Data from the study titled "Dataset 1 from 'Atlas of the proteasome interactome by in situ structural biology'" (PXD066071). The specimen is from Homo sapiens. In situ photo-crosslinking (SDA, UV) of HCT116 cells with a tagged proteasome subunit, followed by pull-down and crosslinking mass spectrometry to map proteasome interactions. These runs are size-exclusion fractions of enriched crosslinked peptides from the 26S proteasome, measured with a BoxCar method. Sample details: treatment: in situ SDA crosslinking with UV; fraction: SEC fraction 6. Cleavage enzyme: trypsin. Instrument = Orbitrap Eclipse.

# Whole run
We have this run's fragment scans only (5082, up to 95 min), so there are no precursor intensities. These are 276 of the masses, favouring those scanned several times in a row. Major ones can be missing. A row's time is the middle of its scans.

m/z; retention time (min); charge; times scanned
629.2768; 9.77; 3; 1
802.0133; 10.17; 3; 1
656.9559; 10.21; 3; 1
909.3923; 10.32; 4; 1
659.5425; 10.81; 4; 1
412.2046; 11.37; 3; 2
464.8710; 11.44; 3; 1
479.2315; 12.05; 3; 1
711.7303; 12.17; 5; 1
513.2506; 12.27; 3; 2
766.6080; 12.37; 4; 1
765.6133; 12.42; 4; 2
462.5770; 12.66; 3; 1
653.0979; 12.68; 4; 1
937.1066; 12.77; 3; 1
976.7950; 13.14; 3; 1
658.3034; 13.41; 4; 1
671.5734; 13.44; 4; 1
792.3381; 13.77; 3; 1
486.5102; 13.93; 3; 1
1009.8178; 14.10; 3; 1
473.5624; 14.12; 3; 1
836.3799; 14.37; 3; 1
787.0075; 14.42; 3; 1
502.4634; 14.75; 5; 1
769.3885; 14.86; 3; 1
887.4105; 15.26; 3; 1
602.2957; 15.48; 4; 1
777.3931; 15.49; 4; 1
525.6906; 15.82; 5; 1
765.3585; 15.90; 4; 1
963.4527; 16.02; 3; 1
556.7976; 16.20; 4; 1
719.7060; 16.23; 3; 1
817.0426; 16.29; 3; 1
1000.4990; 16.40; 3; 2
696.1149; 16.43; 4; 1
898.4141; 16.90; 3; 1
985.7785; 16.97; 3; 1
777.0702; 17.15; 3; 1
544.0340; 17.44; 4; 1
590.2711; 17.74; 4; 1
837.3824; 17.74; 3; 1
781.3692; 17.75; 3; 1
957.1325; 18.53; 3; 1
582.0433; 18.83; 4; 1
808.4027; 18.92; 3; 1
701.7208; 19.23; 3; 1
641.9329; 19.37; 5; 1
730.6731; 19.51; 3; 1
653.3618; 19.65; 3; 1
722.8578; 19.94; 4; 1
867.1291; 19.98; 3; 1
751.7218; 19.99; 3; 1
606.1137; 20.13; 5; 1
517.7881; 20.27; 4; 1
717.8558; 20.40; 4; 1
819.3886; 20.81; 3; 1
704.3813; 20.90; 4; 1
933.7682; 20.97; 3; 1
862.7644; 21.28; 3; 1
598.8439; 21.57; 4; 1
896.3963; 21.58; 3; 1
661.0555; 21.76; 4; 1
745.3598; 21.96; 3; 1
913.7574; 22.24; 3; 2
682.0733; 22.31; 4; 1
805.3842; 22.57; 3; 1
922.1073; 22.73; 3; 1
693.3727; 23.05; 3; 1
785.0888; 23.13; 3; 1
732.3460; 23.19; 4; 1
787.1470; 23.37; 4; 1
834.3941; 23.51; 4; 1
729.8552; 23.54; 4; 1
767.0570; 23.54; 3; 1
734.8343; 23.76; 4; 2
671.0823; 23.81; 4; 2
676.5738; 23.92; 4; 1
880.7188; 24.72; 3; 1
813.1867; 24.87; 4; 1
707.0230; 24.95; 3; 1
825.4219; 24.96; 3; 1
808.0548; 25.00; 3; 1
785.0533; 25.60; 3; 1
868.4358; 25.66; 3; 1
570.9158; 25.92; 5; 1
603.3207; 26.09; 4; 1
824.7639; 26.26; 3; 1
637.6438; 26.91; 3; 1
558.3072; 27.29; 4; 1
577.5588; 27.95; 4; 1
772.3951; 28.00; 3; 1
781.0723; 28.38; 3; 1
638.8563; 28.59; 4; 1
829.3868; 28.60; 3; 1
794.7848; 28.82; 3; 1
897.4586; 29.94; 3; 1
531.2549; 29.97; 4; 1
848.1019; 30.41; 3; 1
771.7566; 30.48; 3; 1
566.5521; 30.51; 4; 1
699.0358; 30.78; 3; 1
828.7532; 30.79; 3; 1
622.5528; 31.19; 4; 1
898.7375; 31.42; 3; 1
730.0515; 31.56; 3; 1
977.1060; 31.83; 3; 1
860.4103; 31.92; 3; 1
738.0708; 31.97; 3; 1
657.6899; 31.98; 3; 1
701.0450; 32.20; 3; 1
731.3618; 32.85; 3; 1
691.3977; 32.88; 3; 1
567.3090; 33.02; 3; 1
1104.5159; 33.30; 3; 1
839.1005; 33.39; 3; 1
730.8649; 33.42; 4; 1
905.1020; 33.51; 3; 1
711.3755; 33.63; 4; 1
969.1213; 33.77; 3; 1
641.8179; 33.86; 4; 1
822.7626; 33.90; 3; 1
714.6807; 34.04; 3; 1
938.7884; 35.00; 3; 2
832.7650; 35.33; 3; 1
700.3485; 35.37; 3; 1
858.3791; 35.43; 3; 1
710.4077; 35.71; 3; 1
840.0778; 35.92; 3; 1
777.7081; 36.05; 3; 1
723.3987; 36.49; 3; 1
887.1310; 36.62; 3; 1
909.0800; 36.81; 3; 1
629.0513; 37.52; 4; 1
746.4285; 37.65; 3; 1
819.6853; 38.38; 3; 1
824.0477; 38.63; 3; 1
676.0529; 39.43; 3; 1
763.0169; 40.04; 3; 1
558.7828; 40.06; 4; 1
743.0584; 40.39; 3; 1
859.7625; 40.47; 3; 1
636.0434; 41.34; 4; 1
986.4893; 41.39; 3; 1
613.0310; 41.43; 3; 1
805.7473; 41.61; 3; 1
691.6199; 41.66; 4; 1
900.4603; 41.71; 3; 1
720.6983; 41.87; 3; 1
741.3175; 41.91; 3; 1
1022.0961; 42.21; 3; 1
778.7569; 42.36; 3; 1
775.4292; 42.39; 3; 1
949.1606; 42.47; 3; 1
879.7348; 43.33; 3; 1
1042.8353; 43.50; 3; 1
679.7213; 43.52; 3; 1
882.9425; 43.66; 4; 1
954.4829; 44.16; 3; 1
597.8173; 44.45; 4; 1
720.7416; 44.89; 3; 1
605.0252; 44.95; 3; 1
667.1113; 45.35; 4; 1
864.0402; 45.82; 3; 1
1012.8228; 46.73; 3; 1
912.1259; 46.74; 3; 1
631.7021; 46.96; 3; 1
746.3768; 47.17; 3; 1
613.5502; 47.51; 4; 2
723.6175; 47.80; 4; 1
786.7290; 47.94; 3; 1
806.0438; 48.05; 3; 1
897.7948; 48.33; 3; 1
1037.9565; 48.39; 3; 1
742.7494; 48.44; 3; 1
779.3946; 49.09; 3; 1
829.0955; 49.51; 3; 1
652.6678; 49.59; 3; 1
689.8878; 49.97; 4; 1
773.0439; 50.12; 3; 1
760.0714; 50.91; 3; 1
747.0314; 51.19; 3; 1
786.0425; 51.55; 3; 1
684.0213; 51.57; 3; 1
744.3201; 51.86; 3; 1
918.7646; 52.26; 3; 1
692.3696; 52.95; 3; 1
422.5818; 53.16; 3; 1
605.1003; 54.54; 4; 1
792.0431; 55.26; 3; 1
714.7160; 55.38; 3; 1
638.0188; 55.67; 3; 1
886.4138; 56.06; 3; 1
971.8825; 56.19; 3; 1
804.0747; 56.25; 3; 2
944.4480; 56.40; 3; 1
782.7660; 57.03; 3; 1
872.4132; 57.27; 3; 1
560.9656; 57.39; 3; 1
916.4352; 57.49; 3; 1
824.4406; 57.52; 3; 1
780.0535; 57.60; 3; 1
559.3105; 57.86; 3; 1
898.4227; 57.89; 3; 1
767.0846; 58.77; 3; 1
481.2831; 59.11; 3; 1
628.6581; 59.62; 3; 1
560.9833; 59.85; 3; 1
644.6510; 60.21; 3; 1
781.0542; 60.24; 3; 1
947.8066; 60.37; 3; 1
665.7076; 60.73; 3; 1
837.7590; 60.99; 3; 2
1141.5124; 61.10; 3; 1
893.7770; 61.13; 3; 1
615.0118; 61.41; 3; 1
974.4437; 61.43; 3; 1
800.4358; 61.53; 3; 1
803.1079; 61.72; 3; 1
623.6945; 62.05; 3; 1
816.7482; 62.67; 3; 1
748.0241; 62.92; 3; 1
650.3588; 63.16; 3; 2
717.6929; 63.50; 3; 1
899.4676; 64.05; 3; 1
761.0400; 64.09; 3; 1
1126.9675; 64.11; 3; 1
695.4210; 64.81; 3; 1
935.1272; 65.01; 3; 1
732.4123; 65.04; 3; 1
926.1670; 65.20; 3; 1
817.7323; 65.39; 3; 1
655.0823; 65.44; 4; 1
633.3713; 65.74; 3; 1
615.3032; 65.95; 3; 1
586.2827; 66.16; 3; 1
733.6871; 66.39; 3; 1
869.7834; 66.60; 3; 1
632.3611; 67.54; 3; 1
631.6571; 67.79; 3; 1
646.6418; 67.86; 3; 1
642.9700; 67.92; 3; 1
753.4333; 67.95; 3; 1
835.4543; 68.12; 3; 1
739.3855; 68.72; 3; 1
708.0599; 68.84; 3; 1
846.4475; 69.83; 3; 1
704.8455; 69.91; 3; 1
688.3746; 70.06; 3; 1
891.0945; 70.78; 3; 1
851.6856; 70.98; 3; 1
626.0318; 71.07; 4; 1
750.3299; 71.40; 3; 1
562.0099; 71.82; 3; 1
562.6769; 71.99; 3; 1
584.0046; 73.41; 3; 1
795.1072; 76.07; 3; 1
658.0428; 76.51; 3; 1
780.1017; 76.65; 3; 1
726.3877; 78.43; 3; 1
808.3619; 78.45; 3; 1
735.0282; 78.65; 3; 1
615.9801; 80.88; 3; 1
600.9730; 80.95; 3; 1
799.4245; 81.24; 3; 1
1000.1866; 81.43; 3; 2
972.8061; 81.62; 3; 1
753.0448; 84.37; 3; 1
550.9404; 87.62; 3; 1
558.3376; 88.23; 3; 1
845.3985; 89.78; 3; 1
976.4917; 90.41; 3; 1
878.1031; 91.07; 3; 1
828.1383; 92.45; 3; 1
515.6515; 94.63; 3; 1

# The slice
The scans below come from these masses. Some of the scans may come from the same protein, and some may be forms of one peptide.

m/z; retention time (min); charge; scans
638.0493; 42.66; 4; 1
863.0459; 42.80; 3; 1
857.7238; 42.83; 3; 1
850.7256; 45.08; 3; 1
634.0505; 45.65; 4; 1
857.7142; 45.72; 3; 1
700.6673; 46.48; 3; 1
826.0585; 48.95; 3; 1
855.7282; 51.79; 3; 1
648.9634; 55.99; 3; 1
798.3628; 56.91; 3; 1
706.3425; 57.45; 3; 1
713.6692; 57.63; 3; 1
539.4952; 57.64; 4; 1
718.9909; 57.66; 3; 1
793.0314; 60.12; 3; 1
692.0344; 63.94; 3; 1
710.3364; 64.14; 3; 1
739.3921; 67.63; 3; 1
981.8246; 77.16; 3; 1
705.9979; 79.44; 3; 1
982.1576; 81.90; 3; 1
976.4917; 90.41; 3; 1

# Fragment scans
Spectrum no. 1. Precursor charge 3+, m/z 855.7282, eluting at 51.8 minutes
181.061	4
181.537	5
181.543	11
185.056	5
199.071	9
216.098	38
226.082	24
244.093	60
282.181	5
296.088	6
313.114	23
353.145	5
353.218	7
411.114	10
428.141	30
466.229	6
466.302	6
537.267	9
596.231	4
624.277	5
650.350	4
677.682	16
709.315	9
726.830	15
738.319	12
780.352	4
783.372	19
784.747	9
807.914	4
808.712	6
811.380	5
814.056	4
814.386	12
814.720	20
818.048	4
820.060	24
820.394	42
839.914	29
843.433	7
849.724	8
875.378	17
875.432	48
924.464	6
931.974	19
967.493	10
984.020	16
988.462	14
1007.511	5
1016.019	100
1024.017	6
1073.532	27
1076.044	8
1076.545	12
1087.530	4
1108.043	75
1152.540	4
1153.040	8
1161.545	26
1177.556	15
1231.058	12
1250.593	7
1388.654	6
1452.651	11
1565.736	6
Likeliest peptide: NEC(+57.02)DP(+15.99)ALALLSDYVLHNSNTM(+15.99)R
Reliability: moderate
Next best: none
From: 26S proteasome non-ATPase regulatory subunit 2 (PSMD2, Q13200), if the peptide is right
Assignments:
624.277 y5
738.319 y6
875.378 y7
988.462 y8
1087.530 y9
1250.593 y10
1452.651 y12
726.830 y12++
1565.736 y13
783.372 y13++
839.914 y14++
875.432 y15++
931.974 y16++
967.493 y17++
1024.017 y18++
1161.545 y20++
244.093 b2
811.380 y7-CH4SO
924.464 y8-CH4SO
1388.654 y12-CH4SO
807.914 y14-CH4SO++
843.433 y15-CH4SO++
1152.540 y20-H2O++
1153.040 y20-NH3++
226.082 b2-H2O
216.098 a2
849.724 parent-H2O+++

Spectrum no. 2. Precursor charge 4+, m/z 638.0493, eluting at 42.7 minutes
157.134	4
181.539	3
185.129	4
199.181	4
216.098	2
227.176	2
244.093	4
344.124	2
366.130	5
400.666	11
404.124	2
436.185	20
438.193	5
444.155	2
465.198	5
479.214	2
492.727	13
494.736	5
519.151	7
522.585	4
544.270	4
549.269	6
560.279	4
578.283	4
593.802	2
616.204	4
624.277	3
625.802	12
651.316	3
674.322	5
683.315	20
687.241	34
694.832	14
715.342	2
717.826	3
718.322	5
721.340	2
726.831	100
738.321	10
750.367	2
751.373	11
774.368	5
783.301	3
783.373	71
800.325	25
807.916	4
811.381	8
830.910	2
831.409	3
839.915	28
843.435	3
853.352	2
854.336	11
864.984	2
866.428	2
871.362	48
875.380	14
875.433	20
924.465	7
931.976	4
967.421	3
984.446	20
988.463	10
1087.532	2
Likeliest peptide: NEC(+57.02)DPALALLSDYVLHNSNTM(+15.99)R
Reliability: very high
Next best: none
From: 26S proteasome non-ATPase regulatory subunit 2 (PSMD2, Q13200)
Assignments:
624.277 y5
738.321 y6
875.380 y7
438.193 y7++
988.463 y8
494.736 y8++
1087.532 y9
544.270 y9++
625.802 y10++
683.315 y11++
726.831 y12++
783.373 y13++
522.585 y13+++
839.915 y14++
560.279 y14+++
875.433 y15++
931.976 y16++
244.093 b2
404.124 b3
519.151 b4
616.204 b5
687.241 b6
800.325 b7
871.362 b8
984.446 b9
674.322 y6-CH4SO
811.381 y7-CH4SO
924.465 y8-CH4SO
593.802 y10-CH4SO++
651.316 y11-CH4SO++
694.832 y12-CH4SO++
717.826 y12-H2O++
718.322 y12-NH3++
751.373 y13-CH4SO++
774.368 y13-H2O++
807.916 y14-CH4SO++
830.910 y14-H2O++
831.409 y14-NH3++
843.435 y15-CH4SO++
866.428 y15-H2O++
783.301 b7-NH3
853.352 b8-H2O
854.336 b8-NH3
967.421 b9-NH3
216.098 a2
157.134 internal AL-CO
185.129 internal AL
199.181 internal LL-CO
227.176 internal LL
366.130 internal SDY
444.155 internal C(+57.02)DPA
465.198 internal SDYV
479.214 internal LSDY

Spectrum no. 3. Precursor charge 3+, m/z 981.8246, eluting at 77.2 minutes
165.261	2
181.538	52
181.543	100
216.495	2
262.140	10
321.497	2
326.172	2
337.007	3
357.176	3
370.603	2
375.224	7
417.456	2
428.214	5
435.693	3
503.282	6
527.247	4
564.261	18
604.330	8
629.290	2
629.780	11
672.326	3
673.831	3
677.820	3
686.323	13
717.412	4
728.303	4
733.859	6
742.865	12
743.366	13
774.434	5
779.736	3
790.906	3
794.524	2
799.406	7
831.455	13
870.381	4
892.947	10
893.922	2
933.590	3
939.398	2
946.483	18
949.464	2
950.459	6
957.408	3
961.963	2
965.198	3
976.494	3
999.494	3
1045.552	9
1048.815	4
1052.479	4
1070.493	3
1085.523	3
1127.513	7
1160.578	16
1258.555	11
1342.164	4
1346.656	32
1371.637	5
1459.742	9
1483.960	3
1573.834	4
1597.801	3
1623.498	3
Likeliest peptide: DHGM(+15.99)LSAAASLGMILLWDVDGGLTQIDK
Reliability: very high
Next best: none
From: 26S proteasome non-ATPase regulatory subunit 2 (PSMD2, Q13200)
Assignments:
262.140 y2
375.224 y3
503.282 y4
604.330 y5
717.412 y6
774.434 y7
831.455 y8
946.483 y9
1045.552 y10
1160.578 y11
1346.656 y12
673.831 y12++
1459.742 y13
728.303 b7
870.381 b9
435.693 b9++
957.408 b10
1070.493 b11
1127.513 b12
564.261 b12++
1258.555 b13
629.780 b13++
1371.637 b14
686.323 b14++
742.865 b15++
1597.801 b16
799.406 b16++
999.494 b19++
1085.523 b21++
939.398 b10-H2O
1052.479 b11-H2O
733.859 b15-H2O++
357.176 internal QID
743.366 b15++ isotope

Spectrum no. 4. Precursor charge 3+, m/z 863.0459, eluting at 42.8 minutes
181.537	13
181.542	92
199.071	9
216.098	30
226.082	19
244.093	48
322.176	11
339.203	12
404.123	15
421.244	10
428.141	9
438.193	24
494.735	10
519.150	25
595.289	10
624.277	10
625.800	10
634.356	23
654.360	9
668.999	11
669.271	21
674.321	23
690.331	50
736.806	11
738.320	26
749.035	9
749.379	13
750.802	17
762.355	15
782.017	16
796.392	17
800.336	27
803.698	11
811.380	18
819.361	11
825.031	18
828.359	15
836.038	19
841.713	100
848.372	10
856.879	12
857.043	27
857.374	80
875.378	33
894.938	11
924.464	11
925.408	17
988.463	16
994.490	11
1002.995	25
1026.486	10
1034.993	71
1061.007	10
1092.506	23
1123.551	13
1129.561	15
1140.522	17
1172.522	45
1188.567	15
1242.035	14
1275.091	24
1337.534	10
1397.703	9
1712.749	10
Likeliest peptide: NEC(+57.02)DPALALLSDYVLHNSNTM(+15.99)R, carrying a calcium ion in place of two protons (+37.947 Da) at an undetermined site
Reliability: low
Next best: none
From: 26S proteasome non-ATPase regulatory subunit 2 (PSMD2, Q13200), if the peptide is right
Assignments:
624.277 y5
738.320 y6
875.378 y7
438.193 y7++
988.463 y8
494.735 y8++
625.800 y10++
1034.993 y18++
1092.506 y19++
1172.522 y20++
782.017 y20+++
825.031 y21+++
244.093 b2
404.123 b3
519.150 b4
1337.534 b12
1712.749 b15
925.408 b16++
674.321 y6-CH4SO
811.380 y7-CH4SO
924.464 y8-CH4SO
1002.995 y18-CH4SO++
1026.486 y18-NH3++
1140.522 y20-CH4SO++
226.082 b2-H2O
216.098 a2
841.713 parent-CH4SO+++
857.043 parent-H2O+++
857.374 parent-NH3+++

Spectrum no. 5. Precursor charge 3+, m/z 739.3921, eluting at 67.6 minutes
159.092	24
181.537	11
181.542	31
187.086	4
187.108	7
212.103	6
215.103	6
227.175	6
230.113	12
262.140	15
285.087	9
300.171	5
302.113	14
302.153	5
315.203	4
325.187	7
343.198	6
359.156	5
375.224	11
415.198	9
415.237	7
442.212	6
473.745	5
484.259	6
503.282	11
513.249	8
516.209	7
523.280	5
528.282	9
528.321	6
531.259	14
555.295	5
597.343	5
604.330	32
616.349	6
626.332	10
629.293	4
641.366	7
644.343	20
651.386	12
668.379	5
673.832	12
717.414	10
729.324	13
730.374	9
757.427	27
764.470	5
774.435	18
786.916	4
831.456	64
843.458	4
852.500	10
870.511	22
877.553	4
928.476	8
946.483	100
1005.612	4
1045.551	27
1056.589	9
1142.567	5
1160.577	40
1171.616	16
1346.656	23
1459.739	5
Against scan 3, this peptide measures about 727.30 Da lighter. Shared peaks include scan 3's y7, y8, y9, y10, y11, y12, y12++ and y13. Shifted by that mass: scan 3's b10 to 230.113 (b3 here), b11 to 343.198 (b4 here), b13 to 531.259 (b6 here), b14 to 644.343 (b7 here), b16 to 870.511 (b9 here).
Likeliest peptide: AASLGMILLWDVDGGLTQIDK
Reliability: very high
Next best: none
From: 26S proteasome non-ATPase regulatory subunit 2 (PSMD2, Q13200)
Assignments:
262.140 y2
375.224 y3
503.282 y4
604.330 y5
717.414 y6
774.435 y7
831.456 y8
946.483 y9
473.745 y9++
1045.551 y10
523.280 y10++
1160.577 y11
1346.656 y12
673.832 y12++
1459.739 y13
730.374 y13++
786.916 y14++
843.458 y15++
230.113 b3
343.198 b4
531.259 b6
644.343 b7
757.427 b8
870.511 b9
1056.589 b10
1171.616 b11
928.476 y9-H2O
1142.567 y11-H2O
212.103 b3-H2O
325.187 b4-H2O
513.249 b6-H2O
626.332 b7-H2O
852.500 b9-H2O
315.203 a4
616.349 a7
187.108 internal DV-CO
215.103 internal DV
227.175 internal IL
300.171 internal LW
302.113 internal WD
302.153 internal LGM
415.198 internal LWD
415.237 internal LGMI
516.209 internal WDVD
528.282 internal LLWD
159.092 immonium W

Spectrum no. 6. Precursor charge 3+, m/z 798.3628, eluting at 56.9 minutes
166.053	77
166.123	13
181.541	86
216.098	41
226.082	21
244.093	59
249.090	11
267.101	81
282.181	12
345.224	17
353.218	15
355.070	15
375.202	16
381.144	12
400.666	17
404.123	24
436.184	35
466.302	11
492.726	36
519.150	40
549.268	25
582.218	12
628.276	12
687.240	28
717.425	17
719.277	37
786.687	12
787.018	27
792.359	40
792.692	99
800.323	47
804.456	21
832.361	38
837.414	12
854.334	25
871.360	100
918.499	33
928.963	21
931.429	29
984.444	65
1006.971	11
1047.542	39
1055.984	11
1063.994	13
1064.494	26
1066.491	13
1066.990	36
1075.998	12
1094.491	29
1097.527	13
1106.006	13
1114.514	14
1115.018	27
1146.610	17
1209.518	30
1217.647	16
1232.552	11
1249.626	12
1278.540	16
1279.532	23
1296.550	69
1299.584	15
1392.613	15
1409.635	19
Compared with scan 2, this peptide measures about 156.10 Da lighter. Recurring here: scan 2's b2, b3, b4, b6, b7, b8 and b9. Shifted by that mass: scan 2's y6 to 582.218 (y5 here), y7 to 719.277 (y6 here), y8 to 832.361 (y7 here), y9 to 931.429 (y8 here).
Likeliest peptide: NEC(+57.02)DPALALLSDYVLHNSNTM(+15.99)
Reliability: very high
Next best: none
From: 26S proteasome non-ATPase regulatory subunit 2 (PSMD2, Q13200)
Assignments:
166.053 y1
267.101 y2
381.144 y3
582.218 y5
719.277 y6
832.361 y7
931.429 y8
1094.491 y9
1209.518 y10
1296.550 y11
1409.635 y12
244.093 b2
404.123 b3
519.150 b4
687.240 b6
800.323 b7
871.360 b8
984.444 b9
1097.527 b10
1299.584 b12
1006.971 b18++
1063.994 b19++
1114.514 b20++
249.090 y2-H2O
1232.552 y11-CH4SO
1278.540 y11-H2O
1279.532 y11-NH3
1392.613 y12-NH3
928.963 y17-H2O++
1066.491 y19-H2O++
1066.990 y19-NH3++
226.082 b2-H2O
854.334 b8-NH3
1106.006 b20-NH3++
216.098 a2
792.359 parent-H2O+++
792.692 parent-NH3+++
282.181 internal PAL
353.218 internal PALA
466.302 internal PALAL
1064.494 b19++ isotope
1115.018 b20++ isotope

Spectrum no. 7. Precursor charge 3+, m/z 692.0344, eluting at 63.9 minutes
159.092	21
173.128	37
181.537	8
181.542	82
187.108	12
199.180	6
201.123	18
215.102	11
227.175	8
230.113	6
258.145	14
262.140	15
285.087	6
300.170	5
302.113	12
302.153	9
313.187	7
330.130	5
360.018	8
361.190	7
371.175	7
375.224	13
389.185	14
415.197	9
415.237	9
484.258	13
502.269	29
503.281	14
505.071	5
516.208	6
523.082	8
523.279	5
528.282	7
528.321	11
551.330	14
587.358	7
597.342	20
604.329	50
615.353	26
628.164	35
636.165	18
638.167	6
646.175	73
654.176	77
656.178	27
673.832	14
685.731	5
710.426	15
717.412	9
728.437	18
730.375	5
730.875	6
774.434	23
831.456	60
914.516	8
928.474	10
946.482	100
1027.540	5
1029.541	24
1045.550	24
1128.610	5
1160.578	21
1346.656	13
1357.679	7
Compared with scan 5, this peptide measures about 142.07 Da lighter. Recurring here: that scan's y8, y9, y10, y10++, y11, y12, y12++ and y13++. Moved by the same mass: that scan's b4 to 201.123 (b2 here), b6 to 389.185 (b4 here), b7 to 502.269 (b5 here), b8 to 615.353 (b6 here), b9 to 728.437 (b7 here).
Likeliest peptide: SLGMILLWDVDGGLTQIDK
Reliability: very high
Next best: none
From: 26S proteasome non-ATPase regulatory subunit 2 (PSMD2, Q13200)
Assignments:
262.140 y2
375.224 y3
503.281 y4
604.329 y5
717.412 y6
774.434 y7
831.456 y8
946.482 y9
1045.550 y10
523.279 y10++
1160.578 y11
1346.656 y12
673.832 y12++
730.375 y13++
201.123 b2
258.145 b3
389.185 b4
502.269 b5
615.353 b6
728.437 b7
914.516 b8
1029.541 b9
1128.610 b10
1357.679 b13
928.474 y9-H2O
1027.540 y10-H2O
371.175 b4-H2O
484.258 b5-H2O
597.342 b6-H2O
710.426 b7-H2O
173.128 a2
361.190 a4
587.358 a6
187.108 internal DV-CO
199.180 internal IL-CO
215.102 internal DV
227.175 internal IL
230.113 internal TQ
300.170 internal LW
302.113 internal WD
302.153 internal LGM
330.130 internal DVD
415.197 internal LWD
415.237 internal LGMI
516.208 internal WDVD
528.282 internal LLWD
159.092 immonium W
730.875 y13++ isotope

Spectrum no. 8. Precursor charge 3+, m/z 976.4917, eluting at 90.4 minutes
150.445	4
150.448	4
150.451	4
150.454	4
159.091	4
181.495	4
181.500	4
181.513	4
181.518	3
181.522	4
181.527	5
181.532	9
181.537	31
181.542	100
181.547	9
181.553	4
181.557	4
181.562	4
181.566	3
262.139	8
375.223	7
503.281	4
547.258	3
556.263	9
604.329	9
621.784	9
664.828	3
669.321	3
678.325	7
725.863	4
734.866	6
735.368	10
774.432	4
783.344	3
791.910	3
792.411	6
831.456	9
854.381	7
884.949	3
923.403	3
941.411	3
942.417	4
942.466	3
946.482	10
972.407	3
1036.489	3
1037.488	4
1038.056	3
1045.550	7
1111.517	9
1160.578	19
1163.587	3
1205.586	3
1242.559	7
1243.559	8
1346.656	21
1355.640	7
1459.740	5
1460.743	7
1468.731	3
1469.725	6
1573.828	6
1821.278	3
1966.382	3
Compared with scan 3, the neutral mass is about 16.00 Da lighter. Shared peaks include scan 3's y5, y7, y8, y9, y10, y11, y12 and y13. Moved by the same mass, divided by the ion's charge: scan 3's b9 to 854.381, b10 to 941.411, b12 to 1111.517, b12++ to 556.263, b13 to 1242.559.
Likeliest peptide: DHGMLSAAASLGMILLWDVDGGLTQIDK
Reliability: very high
Next best: none
From: 26S proteasome non-ATPase regulatory subunit 2 (PSMD2, Q13200)
Assignments:
262.139 y2
375.223 y3
503.281 y4
604.329 y5
774.432 y7
831.456 y8
946.482 y9
1045.550 y10
1160.578 y11
1346.656 y12
1459.740 y13
783.344 b8
854.381 b9
941.411 b10
1111.517 b12
556.263 b12++
1242.559 b13
621.784 b13++
1355.640 b14
678.325 b14++
1468.731 b15
734.866 b15++
664.828 y12-H2O++
923.403 b10-H2O
1036.489 b11-H2O
547.258 b12-H2O++
669.321 b14-H2O++
725.863 b15-H2O++
159.091 immonium W
735.368 b15++ isotope
942.417 b10 isotope
1243.559 b13 isotope
1460.743 y13 isotope

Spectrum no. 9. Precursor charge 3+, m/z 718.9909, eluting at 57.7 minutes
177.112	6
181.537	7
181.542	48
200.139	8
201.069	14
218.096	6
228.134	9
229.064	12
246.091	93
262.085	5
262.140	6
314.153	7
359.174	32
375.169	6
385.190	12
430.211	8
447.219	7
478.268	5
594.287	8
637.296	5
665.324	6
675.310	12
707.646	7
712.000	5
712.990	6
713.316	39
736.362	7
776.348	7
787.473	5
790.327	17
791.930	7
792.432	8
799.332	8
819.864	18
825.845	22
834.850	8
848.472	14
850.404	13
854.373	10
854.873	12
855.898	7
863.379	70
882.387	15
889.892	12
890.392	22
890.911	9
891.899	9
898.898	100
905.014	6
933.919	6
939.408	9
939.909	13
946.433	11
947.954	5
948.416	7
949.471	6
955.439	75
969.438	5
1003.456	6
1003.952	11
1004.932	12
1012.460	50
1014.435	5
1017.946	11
Likeliest peptide: unknown

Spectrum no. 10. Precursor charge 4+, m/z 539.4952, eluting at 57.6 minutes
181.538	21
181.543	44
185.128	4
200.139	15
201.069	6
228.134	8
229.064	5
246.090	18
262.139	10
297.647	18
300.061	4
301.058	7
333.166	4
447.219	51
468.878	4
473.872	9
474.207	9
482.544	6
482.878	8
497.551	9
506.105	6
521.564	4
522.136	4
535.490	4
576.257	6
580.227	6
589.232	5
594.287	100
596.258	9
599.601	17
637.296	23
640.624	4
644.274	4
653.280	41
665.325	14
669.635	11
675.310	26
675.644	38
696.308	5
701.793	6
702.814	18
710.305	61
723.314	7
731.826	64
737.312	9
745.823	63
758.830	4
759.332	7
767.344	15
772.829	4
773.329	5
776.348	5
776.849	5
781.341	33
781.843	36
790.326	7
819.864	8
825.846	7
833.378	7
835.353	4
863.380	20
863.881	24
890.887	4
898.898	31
Likeliest peptide: not identified

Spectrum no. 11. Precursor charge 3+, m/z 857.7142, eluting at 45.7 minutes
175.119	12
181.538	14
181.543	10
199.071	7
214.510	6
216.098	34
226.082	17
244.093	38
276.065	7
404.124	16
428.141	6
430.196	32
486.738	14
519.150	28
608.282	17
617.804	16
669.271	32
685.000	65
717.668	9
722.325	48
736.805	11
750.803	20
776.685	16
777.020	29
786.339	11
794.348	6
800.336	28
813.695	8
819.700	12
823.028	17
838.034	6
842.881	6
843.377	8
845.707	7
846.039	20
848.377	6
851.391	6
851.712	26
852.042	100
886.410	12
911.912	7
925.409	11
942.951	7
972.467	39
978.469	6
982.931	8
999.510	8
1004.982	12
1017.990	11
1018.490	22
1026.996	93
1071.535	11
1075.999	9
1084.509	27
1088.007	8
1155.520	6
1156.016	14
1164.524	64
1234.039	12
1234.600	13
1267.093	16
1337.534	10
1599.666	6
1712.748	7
Relative to scan 2, this peptide measures about 21.95 Da heavier. Recurring here: that scan's b2, b3 and b4. Shifted by that mass, divided by the ion's charge: that scan's y13++ to 794.348, y15++ to 886.410, y16++ to 942.951.
Likeliest peptide: NEC(+57.02)DPALALLSDYVLHNSNTMR with a calcium ion in place of two protons (+37.947 Da); the site is not settled
Reliability: high
Next best: none
From: 26S proteasome non-ATPase regulatory subunit 2 (PSMD2, Q13200)
Assignments:
175.119 y1
608.282 y5
722.325 y6
430.196 y7++
972.467 y8
486.738 y8++
1071.535 y9
1234.600 y10
617.804 y10++
794.348 y13++
886.410 y15++
942.951 y16++
978.469 y17++
1026.996 y18++
1084.509 y19++
1164.524 y20++
776.685 y20+++
819.700 y21+++
244.093 b2
404.124 b3
519.150 b4
1337.534 b12
1599.666 b14
1712.748 b15
925.409 b16++
1017.990 y18-H2O++
1018.490 y18-NH3++
1075.999 y19-NH3++
1155.520 y20-H2O++
1156.016 y20-NH3++
226.082 b2-H2O
216.098 a2
851.712 parent-H2O+++
852.042 parent-NH3+++
276.065 internal C(+57.02)D
777.020 y20+++ isotope

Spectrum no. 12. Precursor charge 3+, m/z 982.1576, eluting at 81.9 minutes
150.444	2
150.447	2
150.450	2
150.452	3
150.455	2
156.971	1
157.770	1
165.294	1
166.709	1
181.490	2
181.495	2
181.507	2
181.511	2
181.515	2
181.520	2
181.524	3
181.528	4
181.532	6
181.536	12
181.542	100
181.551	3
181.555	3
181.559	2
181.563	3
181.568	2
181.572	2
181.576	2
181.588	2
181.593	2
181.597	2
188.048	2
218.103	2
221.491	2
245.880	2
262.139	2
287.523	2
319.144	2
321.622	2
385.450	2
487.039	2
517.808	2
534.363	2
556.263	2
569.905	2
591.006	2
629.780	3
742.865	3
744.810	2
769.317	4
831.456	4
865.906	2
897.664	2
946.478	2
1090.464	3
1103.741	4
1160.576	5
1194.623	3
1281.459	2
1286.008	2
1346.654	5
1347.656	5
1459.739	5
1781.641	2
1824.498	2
Likeliest peptide: DHGMLSAAASLGM(+15.99)ILLWDVDGGLTQIDK at M+1
Reliability: moderate
Next best: DHGM(+15.99)LSAAASLGMILLWDVDGGLTQIDK at M+1, very low
The site of the modification is ambiguous.
From: 26S proteasome non-ATPase regulatory subunit 2 (PSMD2, Q13200)
Assignments (top candidate):
262.139 y2
831.456 y8
946.478 y9
1160.576 y11
1346.654 y12
1459.739 y13
556.263 b12++
629.780 b13++
742.865 b15++
1347.656 y12 isotope

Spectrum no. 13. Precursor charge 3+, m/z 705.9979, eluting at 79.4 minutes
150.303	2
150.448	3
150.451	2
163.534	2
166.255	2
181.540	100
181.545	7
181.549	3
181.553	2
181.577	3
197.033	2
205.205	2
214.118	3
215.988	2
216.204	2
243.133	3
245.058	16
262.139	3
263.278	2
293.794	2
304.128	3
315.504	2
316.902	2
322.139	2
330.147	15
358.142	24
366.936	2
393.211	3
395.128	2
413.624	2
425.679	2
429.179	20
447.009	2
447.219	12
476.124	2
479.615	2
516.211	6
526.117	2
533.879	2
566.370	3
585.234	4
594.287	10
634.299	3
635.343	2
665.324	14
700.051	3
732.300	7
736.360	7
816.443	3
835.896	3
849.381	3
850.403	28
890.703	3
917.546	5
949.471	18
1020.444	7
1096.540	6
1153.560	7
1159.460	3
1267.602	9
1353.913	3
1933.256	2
Likeliest peptide: M(+15.99)N(-17.03)LASSFVNGFVNAAFGQDK
Reliability: moderate
Next best: none
From: 26S proteasome non-ATPase regulatory subunit 2 (PSMD2, Q13200), if the peptide is right
Assignments:
262.139 y2
447.219 y4
594.287 y5
665.324 y6
736.360 y7
850.403 y8
949.471 y9
1096.540 y10
1153.560 y11
1267.602 y12
634.299 y12++
245.058 b2
358.142 b3
429.179 b4
516.211 b5
849.381 b8
1020.444 b10
835.896 y16-NH3++
585.234 b6-H2O
732.300 b7-H2O
330.147 a3
214.118 internal VN
304.128 internal SSF-H2O
322.139 internal SSF

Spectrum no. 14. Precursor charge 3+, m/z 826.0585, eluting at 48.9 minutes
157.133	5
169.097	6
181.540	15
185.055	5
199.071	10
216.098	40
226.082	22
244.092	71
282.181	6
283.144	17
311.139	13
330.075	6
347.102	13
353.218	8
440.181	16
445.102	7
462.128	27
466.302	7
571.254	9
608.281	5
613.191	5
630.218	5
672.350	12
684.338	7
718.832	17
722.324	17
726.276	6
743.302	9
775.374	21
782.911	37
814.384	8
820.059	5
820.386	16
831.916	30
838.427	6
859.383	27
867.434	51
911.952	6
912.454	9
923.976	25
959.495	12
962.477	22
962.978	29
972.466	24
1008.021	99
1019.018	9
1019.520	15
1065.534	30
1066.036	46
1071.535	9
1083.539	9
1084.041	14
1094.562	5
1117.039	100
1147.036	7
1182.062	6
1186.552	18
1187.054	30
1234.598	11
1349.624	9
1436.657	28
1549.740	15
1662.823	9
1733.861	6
Compared with scan 11, the neutral mass is about 94.97 Da lighter. Recurring here: that scan's b2, y5, y6, y8, y9 and y10. Shifted by that mass, divided by the ion's charge: scan 11's y20++ to 1117.039.
Likeliest peptide: NECDPALALLSDYVLHNSNTMR
Reliability: very high
Next best: none
From: 26S proteasome non-ATPase regulatory subunit 2 (PSMD2, Q13200)
Assignments:
608.281 y5
722.324 y6
859.383 y7
972.466 y8
1071.535 y9
1234.598 y10
1349.624 y11
1436.657 y12
718.832 y12++
1549.740 y13
775.374 y13++
1662.823 y14
831.916 y14++
1733.861 y15
867.434 y15++
923.976 y16++
959.495 y17++
1008.021 y18++
1065.534 y19++
1117.039 y20++
244.092 b2
347.102 b3
462.128 b4
630.218 b6
743.302 b7
226.082 b2-H2O
330.075 b3-NH3
445.102 b4-NH3
613.191 b6-NH3
726.276 b7-NH3
216.098 a2
820.059 parent-H2O+++
820.386 parent-NH3+++
169.097 internal PA
282.181 internal PAL
353.218 internal PALA
466.302 internal PALAL
1066.036 y19++ isotope

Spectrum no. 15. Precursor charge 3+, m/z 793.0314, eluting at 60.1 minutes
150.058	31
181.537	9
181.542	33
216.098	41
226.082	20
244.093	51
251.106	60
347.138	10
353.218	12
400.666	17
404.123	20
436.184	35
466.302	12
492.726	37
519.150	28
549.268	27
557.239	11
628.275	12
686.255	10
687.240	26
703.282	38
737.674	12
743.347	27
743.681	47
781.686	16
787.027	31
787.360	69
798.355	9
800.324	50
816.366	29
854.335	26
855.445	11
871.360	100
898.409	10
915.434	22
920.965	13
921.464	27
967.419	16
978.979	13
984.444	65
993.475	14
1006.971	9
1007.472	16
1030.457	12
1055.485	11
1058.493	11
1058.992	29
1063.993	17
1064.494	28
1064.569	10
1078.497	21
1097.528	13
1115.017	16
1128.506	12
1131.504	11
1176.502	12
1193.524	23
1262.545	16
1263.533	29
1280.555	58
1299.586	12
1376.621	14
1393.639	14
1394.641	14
Relative to scan 6, the neutral mass is about 15.99 Da lighter. Shared peaks include scan 6's b6, b7, b8, b9, b10, b12, b18++ and b19++. Shifted by that mass: that scan's y1 to 150.058, y2 to 251.106, y6 to 703.282, y7 to 816.366, y8 to 915.434.
Likeliest peptide: NEC(+57.02)DPALALLSDYVLHNSNTM
Reliability: very high
Next best: none
From: 26S proteasome non-ATPase regulatory subunit 2 (PSMD2, Q13200)
Assignments:
150.058 y1
251.106 y2
703.282 y6
816.366 y7
915.434 y8
1078.497 y9
1193.524 y10
1280.555 y11
1393.639 y12
244.093 b2
404.123 b3
519.150 b4
687.240 b6
800.324 b7
871.360 b8
984.444 b9
1097.528 b10
1299.586 b12
1006.971 b18++
1063.993 b19++
347.138 y3-H2O
686.255 y6-NH3
798.355 y7-H2O
898.409 y8-NH3
1176.502 y10-NH3
1262.545 y11-H2O
1263.533 y11-NH3
1376.621 y12-NH3
920.965 y17-H2O++
921.464 y17-NH3++
978.979 y18-NH3++
1058.493 y19-H2O++
1058.992 y19-NH3++
226.082 b2-H2O
854.335 b8-NH3
967.419 b9-NH3
1055.485 b19-NH3++
216.098 a2
787.027 parent-H2O+++
787.360 parent-NH3+++
353.218 internal PALA
466.302 internal PALAL
1007.472 b18++ isotope
1064.494 b19++ isotope
1394.641 y12 isotope

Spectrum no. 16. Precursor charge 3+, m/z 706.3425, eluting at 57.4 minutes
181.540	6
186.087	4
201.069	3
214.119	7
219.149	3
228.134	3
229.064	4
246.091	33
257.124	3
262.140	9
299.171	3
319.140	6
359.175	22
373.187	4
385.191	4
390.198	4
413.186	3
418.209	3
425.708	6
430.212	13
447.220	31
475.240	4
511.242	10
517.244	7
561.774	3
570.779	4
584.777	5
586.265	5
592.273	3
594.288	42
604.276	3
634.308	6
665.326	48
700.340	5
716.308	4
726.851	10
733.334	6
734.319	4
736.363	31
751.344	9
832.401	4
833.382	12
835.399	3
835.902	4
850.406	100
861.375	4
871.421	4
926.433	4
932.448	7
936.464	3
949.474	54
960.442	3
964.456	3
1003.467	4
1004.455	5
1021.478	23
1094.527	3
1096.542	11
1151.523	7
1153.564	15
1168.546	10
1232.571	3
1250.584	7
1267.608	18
Likeliest peptide: MNLASSFVNGFVNAAFGQDK
Reliability: very high
Next best: none
From: 26S proteasome non-ATPase regulatory subunit 2 (PSMD2, Q13200)
Assignments:
262.140 y2
390.198 y3
447.220 y4
594.288 y5
665.326 y6
736.363 y7
425.708 y8++
949.474 y9
475.240 y9++
1096.542 y10
1153.564 y11
634.308 y12++
936.464 y18++
246.091 b2
359.175 b3
430.212 b4
517.244 b5
604.276 b6
751.344 b7
850.406 b8
964.456 b9
1021.478 b10
1168.546 b11
1267.608 b12
932.448 y9-NH3
835.399 y16-H2O++
835.902 y16-NH3++
871.421 y17-NH3++
229.064 b2-NH3
413.186 b4-NH3
586.265 b6-H2O
733.334 b7-H2O
734.319 b7-NH3
832.401 b8-H2O
833.382 b8-NH3
1003.467 b10-H2O
1004.455 b10-NH3
1151.523 b11-NH3
1250.584 b12-NH3
700.340 parent-H2O+++
186.087 internal NA
214.119 internal VN
228.134 internal NL
257.124 internal NAA
299.171 internal NLA
319.140 internal NGF
418.209 internal FVNG

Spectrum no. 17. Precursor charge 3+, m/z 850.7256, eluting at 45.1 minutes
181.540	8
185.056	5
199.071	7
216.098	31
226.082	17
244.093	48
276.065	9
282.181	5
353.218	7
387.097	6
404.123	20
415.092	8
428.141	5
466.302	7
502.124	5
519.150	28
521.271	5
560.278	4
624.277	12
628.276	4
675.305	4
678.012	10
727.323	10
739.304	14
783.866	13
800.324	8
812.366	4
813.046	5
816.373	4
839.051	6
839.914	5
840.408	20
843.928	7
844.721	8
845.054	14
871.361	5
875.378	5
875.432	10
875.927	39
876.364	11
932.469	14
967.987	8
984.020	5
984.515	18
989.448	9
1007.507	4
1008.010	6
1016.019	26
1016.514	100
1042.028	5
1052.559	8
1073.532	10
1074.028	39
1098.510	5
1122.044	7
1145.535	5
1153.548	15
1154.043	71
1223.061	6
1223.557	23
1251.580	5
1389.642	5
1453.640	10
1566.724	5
Against scan 2, this peptide measures about 0.99 Da heavier. The peaks in common include scan 2's b2, b3, b4, b7, b8 and y5. Shifted by that mass, divided by the ion's charge: scan 2's y6 to 739.304, y7 to 876.364, y8 to 989.448, y12++ to 727.323, y13++ to 783.866.
Likeliest peptide: NEC(+57.02)DPALALLSDYVLHN(+0.98)SNTM(+15.99)R
Reliability: very high
Next best: none
From: 26S proteasome non-ATPase regulatory subunit 2 (PSMD2, Q13200)
Assignments:
624.277 y5
739.304 y6
876.364 y7
989.448 y8
1251.580 y10
1453.640 y12
727.323 y12++
1566.724 y13
783.866 y13++
840.408 y14++
875.927 y15++
932.469 y16++
967.987 y17++
1016.514 y18++
1074.028 y19++
1154.043 y20++
244.093 b2
404.123 b3
519.150 b4
800.324 b7
871.361 b8
560.278 y5-CH4SO
675.305 y6-CH4SO
812.366 y7-CH4SO
1389.642 y12-CH4SO
843.928 y15-CH4SO++
984.515 y18-CH4SO++
1007.507 y18-H2O++
1008.010 y18-NH3++
1042.028 y19-CH4SO++
1122.044 y20-CH4SO++
1145.535 y20-NH3++
226.082 b2-H2O
387.097 b3-NH3
502.124 b4-NH3
216.098 a2
844.721 parent-H2O+++
845.054 parent-NH3+++
276.065 internal C(+57.02)D
282.181 internal PAL
353.218 internal PALA
466.302 internal PALAL

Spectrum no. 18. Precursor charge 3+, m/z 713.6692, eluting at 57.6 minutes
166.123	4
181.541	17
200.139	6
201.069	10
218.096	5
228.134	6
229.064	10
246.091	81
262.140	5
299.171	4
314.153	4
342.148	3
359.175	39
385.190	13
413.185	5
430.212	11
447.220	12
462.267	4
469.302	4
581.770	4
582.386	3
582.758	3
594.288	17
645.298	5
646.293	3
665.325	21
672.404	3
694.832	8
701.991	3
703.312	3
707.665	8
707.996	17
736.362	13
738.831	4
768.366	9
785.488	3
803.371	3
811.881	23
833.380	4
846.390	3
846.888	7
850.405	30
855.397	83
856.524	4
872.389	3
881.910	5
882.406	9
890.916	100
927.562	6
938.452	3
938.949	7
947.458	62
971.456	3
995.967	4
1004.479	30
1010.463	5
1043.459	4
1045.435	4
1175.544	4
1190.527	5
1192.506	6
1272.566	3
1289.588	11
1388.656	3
Likeliest peptide: unidentified

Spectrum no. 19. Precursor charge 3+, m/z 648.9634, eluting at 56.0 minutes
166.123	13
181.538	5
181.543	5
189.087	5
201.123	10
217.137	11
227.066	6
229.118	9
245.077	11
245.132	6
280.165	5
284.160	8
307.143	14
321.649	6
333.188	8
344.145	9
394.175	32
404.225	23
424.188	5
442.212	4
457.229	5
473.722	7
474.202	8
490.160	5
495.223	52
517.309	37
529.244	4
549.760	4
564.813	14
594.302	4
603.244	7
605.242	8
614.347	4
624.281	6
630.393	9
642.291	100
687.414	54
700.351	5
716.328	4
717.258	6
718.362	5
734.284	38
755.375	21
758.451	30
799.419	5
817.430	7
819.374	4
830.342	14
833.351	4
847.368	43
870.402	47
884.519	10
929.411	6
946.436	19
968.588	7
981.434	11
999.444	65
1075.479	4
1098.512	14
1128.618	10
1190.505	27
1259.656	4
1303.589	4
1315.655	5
Likeliest peptide: MLNDMELVEDIFTSC(+57.02)K
Reliability: very high
Next best: none
From: 26S proteasome non-ATPase regulatory subunit 2 (PSMD2, Q13200)
Assignments:
307.143 y2
394.175 y3
495.223 y4
642.291 y5
321.649 y5++
755.375 y6
870.402 y7
999.444 y8
1098.512 y9
549.760 y9++
245.132 b2
474.202 b4
605.242 b5
734.284 b6
847.368 b7
946.436 b8
1075.479 b9
1190.505 b10
1303.589 b11
624.281 y5-H2O
981.434 y8-H2O
717.258 b6-NH3
830.342 b7-NH3
929.411 b8-NH3
217.137 a2
819.374 a7
189.087 internal TS
201.123 internal VE-CO
227.066 internal ED-H2O
229.118 internal VE
245.077 internal ED
344.145 internal VED
457.229 internal LVED
490.160 internal NDME

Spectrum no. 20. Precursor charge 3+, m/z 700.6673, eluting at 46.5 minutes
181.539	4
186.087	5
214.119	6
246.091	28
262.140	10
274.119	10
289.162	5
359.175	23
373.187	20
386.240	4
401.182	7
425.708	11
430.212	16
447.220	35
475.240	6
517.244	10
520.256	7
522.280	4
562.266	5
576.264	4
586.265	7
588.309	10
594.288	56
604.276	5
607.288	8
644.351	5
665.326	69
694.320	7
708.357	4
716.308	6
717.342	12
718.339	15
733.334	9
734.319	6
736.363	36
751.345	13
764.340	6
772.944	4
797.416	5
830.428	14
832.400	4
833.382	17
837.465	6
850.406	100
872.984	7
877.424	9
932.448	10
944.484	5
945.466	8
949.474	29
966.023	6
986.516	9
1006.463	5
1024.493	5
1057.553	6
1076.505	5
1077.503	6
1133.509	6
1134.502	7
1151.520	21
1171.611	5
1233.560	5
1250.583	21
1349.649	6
Against scan 16, the neutral mass is about 17.03 Da lighter. Shared peaks include scan 16's y2, y4, y5, y6, y7, y8++, y9 and y9++. Shifted by that mass: scan 16's b11 to 1151.520, b12 to 1250.583.
Likeliest peptide: MNLASSFVN(-17.03)GFVNAAFGQDK
Reliability: moderate
Next best: none
From: 26S proteasome non-ATPase regulatory subunit 2 (PSMD2, Q13200), if the peptide is right
Assignments:
262.140 y2
447.220 y4
594.288 y5
665.326 y6
736.363 y7
425.708 y8++
949.474 y9
475.240 y9++
1349.649 y13
246.091 b2
359.175 b3
430.212 b4
517.244 b5
604.276 b6
751.345 b7
850.406 b8
1151.520 b11
1250.583 b12
932.448 y9-NH3
586.265 b6-H2O
733.334 b7-H2O
734.319 b7-NH3
832.400 b8-H2O
833.382 b8-NH3
1133.509 b11-H2O
1134.502 b11-NH3
1233.560 b12-NH3
186.087 internal NA
214.119 internal VN
401.182 internal FVN(-17.03)G

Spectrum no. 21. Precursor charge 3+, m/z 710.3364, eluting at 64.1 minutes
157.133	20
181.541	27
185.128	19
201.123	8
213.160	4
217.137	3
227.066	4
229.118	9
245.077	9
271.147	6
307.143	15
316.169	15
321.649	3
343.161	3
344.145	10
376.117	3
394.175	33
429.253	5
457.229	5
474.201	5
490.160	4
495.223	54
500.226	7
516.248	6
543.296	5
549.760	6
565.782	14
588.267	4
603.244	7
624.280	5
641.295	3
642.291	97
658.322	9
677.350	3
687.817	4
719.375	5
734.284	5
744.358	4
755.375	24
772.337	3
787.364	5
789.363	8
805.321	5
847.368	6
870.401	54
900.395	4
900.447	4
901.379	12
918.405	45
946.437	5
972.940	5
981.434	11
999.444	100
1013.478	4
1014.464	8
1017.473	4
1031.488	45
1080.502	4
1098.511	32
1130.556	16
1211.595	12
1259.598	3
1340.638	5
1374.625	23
Relative to scan 19, the neutral mass is about 184.12 Da heavier. The peaks in common include that scan's y4, y5, y5++, y6, y7, y8, y9 and y9++. Shifted by that mass: that scan's b2 to 429.253 (b4 here), b4 to 658.322 (b6 here), b5 to 789.363 (b7 here), b6 to 918.405 (b8 here), b7 to 1031.488 (b9 here).
Likeliest peptide: ALMLNDMELVEDIFTSC(+57.02)K
Reliability: very high
Next best: none
From: 26S proteasome non-ATPase regulatory subunit 2 (PSMD2, Q13200)
Assignments:
307.143 y2
394.175 y3
495.223 y4
642.291 y5
321.649 y5++
755.375 y6
870.401 y7
999.444 y8
500.226 y8++
1098.511 y9
549.760 y9++
1211.595 y10
1340.638 y11
972.940 y16++
185.128 b2
316.169 b3
429.253 b4
543.296 b5
658.322 b6
789.363 b7
918.405 b8
1031.488 b9
1130.556 b10
1259.598 b11
1374.625 b12
624.280 y5-H2O
981.434 y8-H2O
1080.502 y9-H2O
641.295 b6-NH3
772.337 b7-NH3
900.395 b8-H2O
901.379 b8-NH3
1013.478 b9-H2O
1014.464 b9-NH3
157.133 a2
201.123 internal VE-CO
213.160 internal LV
227.066 internal ED-H2O
229.118 internal VE
245.077 internal ED
343.161 internal LND
344.145 internal VED
376.117 internal DME
457.229 internal LVED
474.201 internal MLND
490.160 internal NDME

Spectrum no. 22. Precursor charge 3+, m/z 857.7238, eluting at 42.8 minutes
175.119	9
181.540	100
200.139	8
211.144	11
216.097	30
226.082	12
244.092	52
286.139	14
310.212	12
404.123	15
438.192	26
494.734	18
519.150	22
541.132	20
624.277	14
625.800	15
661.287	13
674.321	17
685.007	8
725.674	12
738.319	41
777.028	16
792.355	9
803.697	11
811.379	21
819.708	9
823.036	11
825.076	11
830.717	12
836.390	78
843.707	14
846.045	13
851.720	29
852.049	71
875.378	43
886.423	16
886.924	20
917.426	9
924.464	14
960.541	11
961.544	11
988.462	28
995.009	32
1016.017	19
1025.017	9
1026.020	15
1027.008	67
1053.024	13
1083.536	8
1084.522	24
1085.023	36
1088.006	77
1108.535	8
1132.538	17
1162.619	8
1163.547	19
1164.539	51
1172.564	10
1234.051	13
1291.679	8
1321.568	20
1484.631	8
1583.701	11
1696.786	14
Likeliest peptide: NEC(+57.02)DPALALLSDYVLHNSNTM(+15.99)R plus a sodium ion in place of a proton (+21.982 Da), site not determined
Reliability: low
Next best: none
From: 26S proteasome non-ATPase regulatory subunit 2 (PSMD2, Q13200), if the peptide is right
Assignments:
175.119 y1
624.277 y5
738.319 y6
875.378 y7
438.192 y7++
988.462 y8
494.734 y8++
625.800 y10++
1016.017 y18++
1084.522 y19++
1164.539 y20++
819.708 y21+++
244.092 b2
404.123 b3
541.132 b4
1321.568 b12
1484.631 b13
1583.701 b14
1696.786 b15
917.426 b16++
674.321 y6-CH4SO
811.379 y7-CH4SO
924.464 y8-CH4SO
1132.538 y20-CH4SO++
226.082 b2-H2O
216.097 a2
836.390 parent-CH4SO+++
851.720 parent-H2O+++
852.049 parent-NH3+++
1085.023 y19++ isotope

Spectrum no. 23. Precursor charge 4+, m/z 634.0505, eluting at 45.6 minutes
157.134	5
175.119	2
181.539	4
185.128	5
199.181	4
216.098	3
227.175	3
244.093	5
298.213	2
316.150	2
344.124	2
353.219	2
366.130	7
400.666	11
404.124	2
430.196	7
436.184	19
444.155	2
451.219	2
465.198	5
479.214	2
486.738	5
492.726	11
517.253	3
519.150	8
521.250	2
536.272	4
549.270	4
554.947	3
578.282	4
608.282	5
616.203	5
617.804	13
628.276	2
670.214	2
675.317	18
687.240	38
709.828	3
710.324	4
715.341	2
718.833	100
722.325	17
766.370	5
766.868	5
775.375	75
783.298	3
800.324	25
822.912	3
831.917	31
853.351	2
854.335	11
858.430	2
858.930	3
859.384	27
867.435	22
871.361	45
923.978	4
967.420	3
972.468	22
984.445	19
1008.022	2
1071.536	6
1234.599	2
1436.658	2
Against scan 14, this peptide measures about 57.02 Da heavier. Shared peaks include scan 14's y10, y12, y12++, y13++, y14++, y15++, y16++ and y18++. Moved by the same mass: that scan's b3 to 404.124, b4 to 519.150, b6 to 687.240, b7 to 800.324.
Likeliest peptide: NEC(+57.02)DPALALLSDYVLHNSNTMR
Reliability: very high
Next best: none
From: 26S proteasome non-ATPase regulatory subunit 2 (PSMD2, Q13200)
Assignments:
175.119 y1
521.250 y4
608.282 y5
722.325 y6
859.384 y7
430.196 y7++
972.468 y8
486.738 y8++
1071.536 y9
536.272 y9++
1234.599 y10
617.804 y10++
675.317 y11++
1436.658 y12
718.833 y12++
775.375 y13++
517.253 y13+++
831.917 y14++
554.947 y14+++
867.435 y15++
923.978 y16++
1008.022 y18++
244.093 b2
404.124 b3
519.150 b4
616.203 b5
687.240 b6
800.324 b7
871.361 b8
984.445 b9
709.828 y12-H2O++
710.324 y12-NH3++
766.370 y13-H2O++
766.868 y13-NH3++
822.912 y14-H2O++
858.430 y15-H2O++
858.930 y15-NH3++
670.214 b6-NH3
783.298 b7-NH3
853.351 b8-H2O
854.335 b8-NH3
967.420 b9-NH3
216.098 a2
157.134 internal AL-CO
185.128 internal AL
199.181 internal LL-CO
227.175 internal LL
298.213 internal LAL
316.150 internal LSD
353.219 internal PALA
366.130 internal SDY
444.155 internal C(+57.02)DPA
465.198 internal SDYV
479.214 internal LSDY

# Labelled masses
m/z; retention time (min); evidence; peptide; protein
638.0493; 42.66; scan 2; NEC(+57.02)DPALALLSDYVLHNSNTM(+15.99)R; PSMD2
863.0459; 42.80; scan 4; NEC(+57.02)DPALALLSDYVLHNSNTM(+15.99)R plus a calcium ion in place of two protons (+37.947 Da), site not determined (only a guess); PSMD2, if the peptide is right
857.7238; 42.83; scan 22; NEC(+57.02)DPALALLSDYVLHNSNTM(+15.99)R + a sodium ion in place of a proton (+21.982 Da) (site open) (only a guess); PSMD2, if the peptide is right
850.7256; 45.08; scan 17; NEC(+57.02)DPALALLSDYVLHN(+0.98)SNTM(+15.99)R; PSMD2
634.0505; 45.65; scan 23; NEC(+57.02)DPALALLSDYVLHNSNTMR; PSMD2
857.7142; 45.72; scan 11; NEC(+57.02)DPALALLSDYVLHNSNTMR plus a calcium ion in place of two protons (+37.947 Da), site not determined; PSMD2
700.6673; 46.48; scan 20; MNLASSFVN(-17.03)GFVNAAFGQDK (uncertain); PSMD2, if the peptide is right
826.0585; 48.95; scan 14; NECDPALALLSDYVLHNSNTMR; PSMD2
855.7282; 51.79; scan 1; NEC(+57.02)DP(+15.99)ALALLSDYVLHNSNTM(+15.99)R (uncertain); PSMD2, if the peptide is right
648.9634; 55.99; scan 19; MLNDMELVEDIFTSC(+57.02)K; PSMD2
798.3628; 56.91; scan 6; NEC(+57.02)DPALALLSDYVLHNSNTM(+15.99); PSMD2
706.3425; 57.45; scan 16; MNLASSFVNGFVNAAFGQDK; PSMD2
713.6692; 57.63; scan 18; unassigned; -
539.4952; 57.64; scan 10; unassigned; -
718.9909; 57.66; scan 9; unassigned; -
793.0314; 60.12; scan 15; NEC(+57.02)DPALALLSDYVLHNSNTM; PSMD2
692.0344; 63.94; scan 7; SLGMILLWDVDGGLTQIDK; PSMD2
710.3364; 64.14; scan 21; ALMLNDMELVEDIFTSC(+57.02)K; PSMD2
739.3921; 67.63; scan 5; AASLGMILLWDVDGGLTQIDK; PSMD2
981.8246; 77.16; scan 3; DHGM(+15.99)LSAAASLGMILLWDVDGGLTQIDK; PSMD2
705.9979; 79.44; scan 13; M(+15.99)N(-17.03)LASSFVNGFVNAAFGQDK (uncertain); PSMD2, if the peptide is right
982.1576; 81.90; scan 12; DHGMLSAAASLGM(+15.99)ILLWDVDGGLTQIDK at M+1 (site uncertain); PSMD2
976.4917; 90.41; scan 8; DHGMLSAAASLGMILLWDVDGGLTQIDK; PSMD2

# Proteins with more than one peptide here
- Scans 2, 3, 5, 6, 7, 8, 11, 12, 14, 15, 16, 17, 19, 21 and 23: 8 peptides of 26S proteasome non-ATPase regulatory subunit 2 (PSMD2, Q13200). These scans cover residues 269-286, 370-389, 404-431 and 457-478 of its 908 residues. Scans 1, 4, 13, 20 and 22 may belong here too.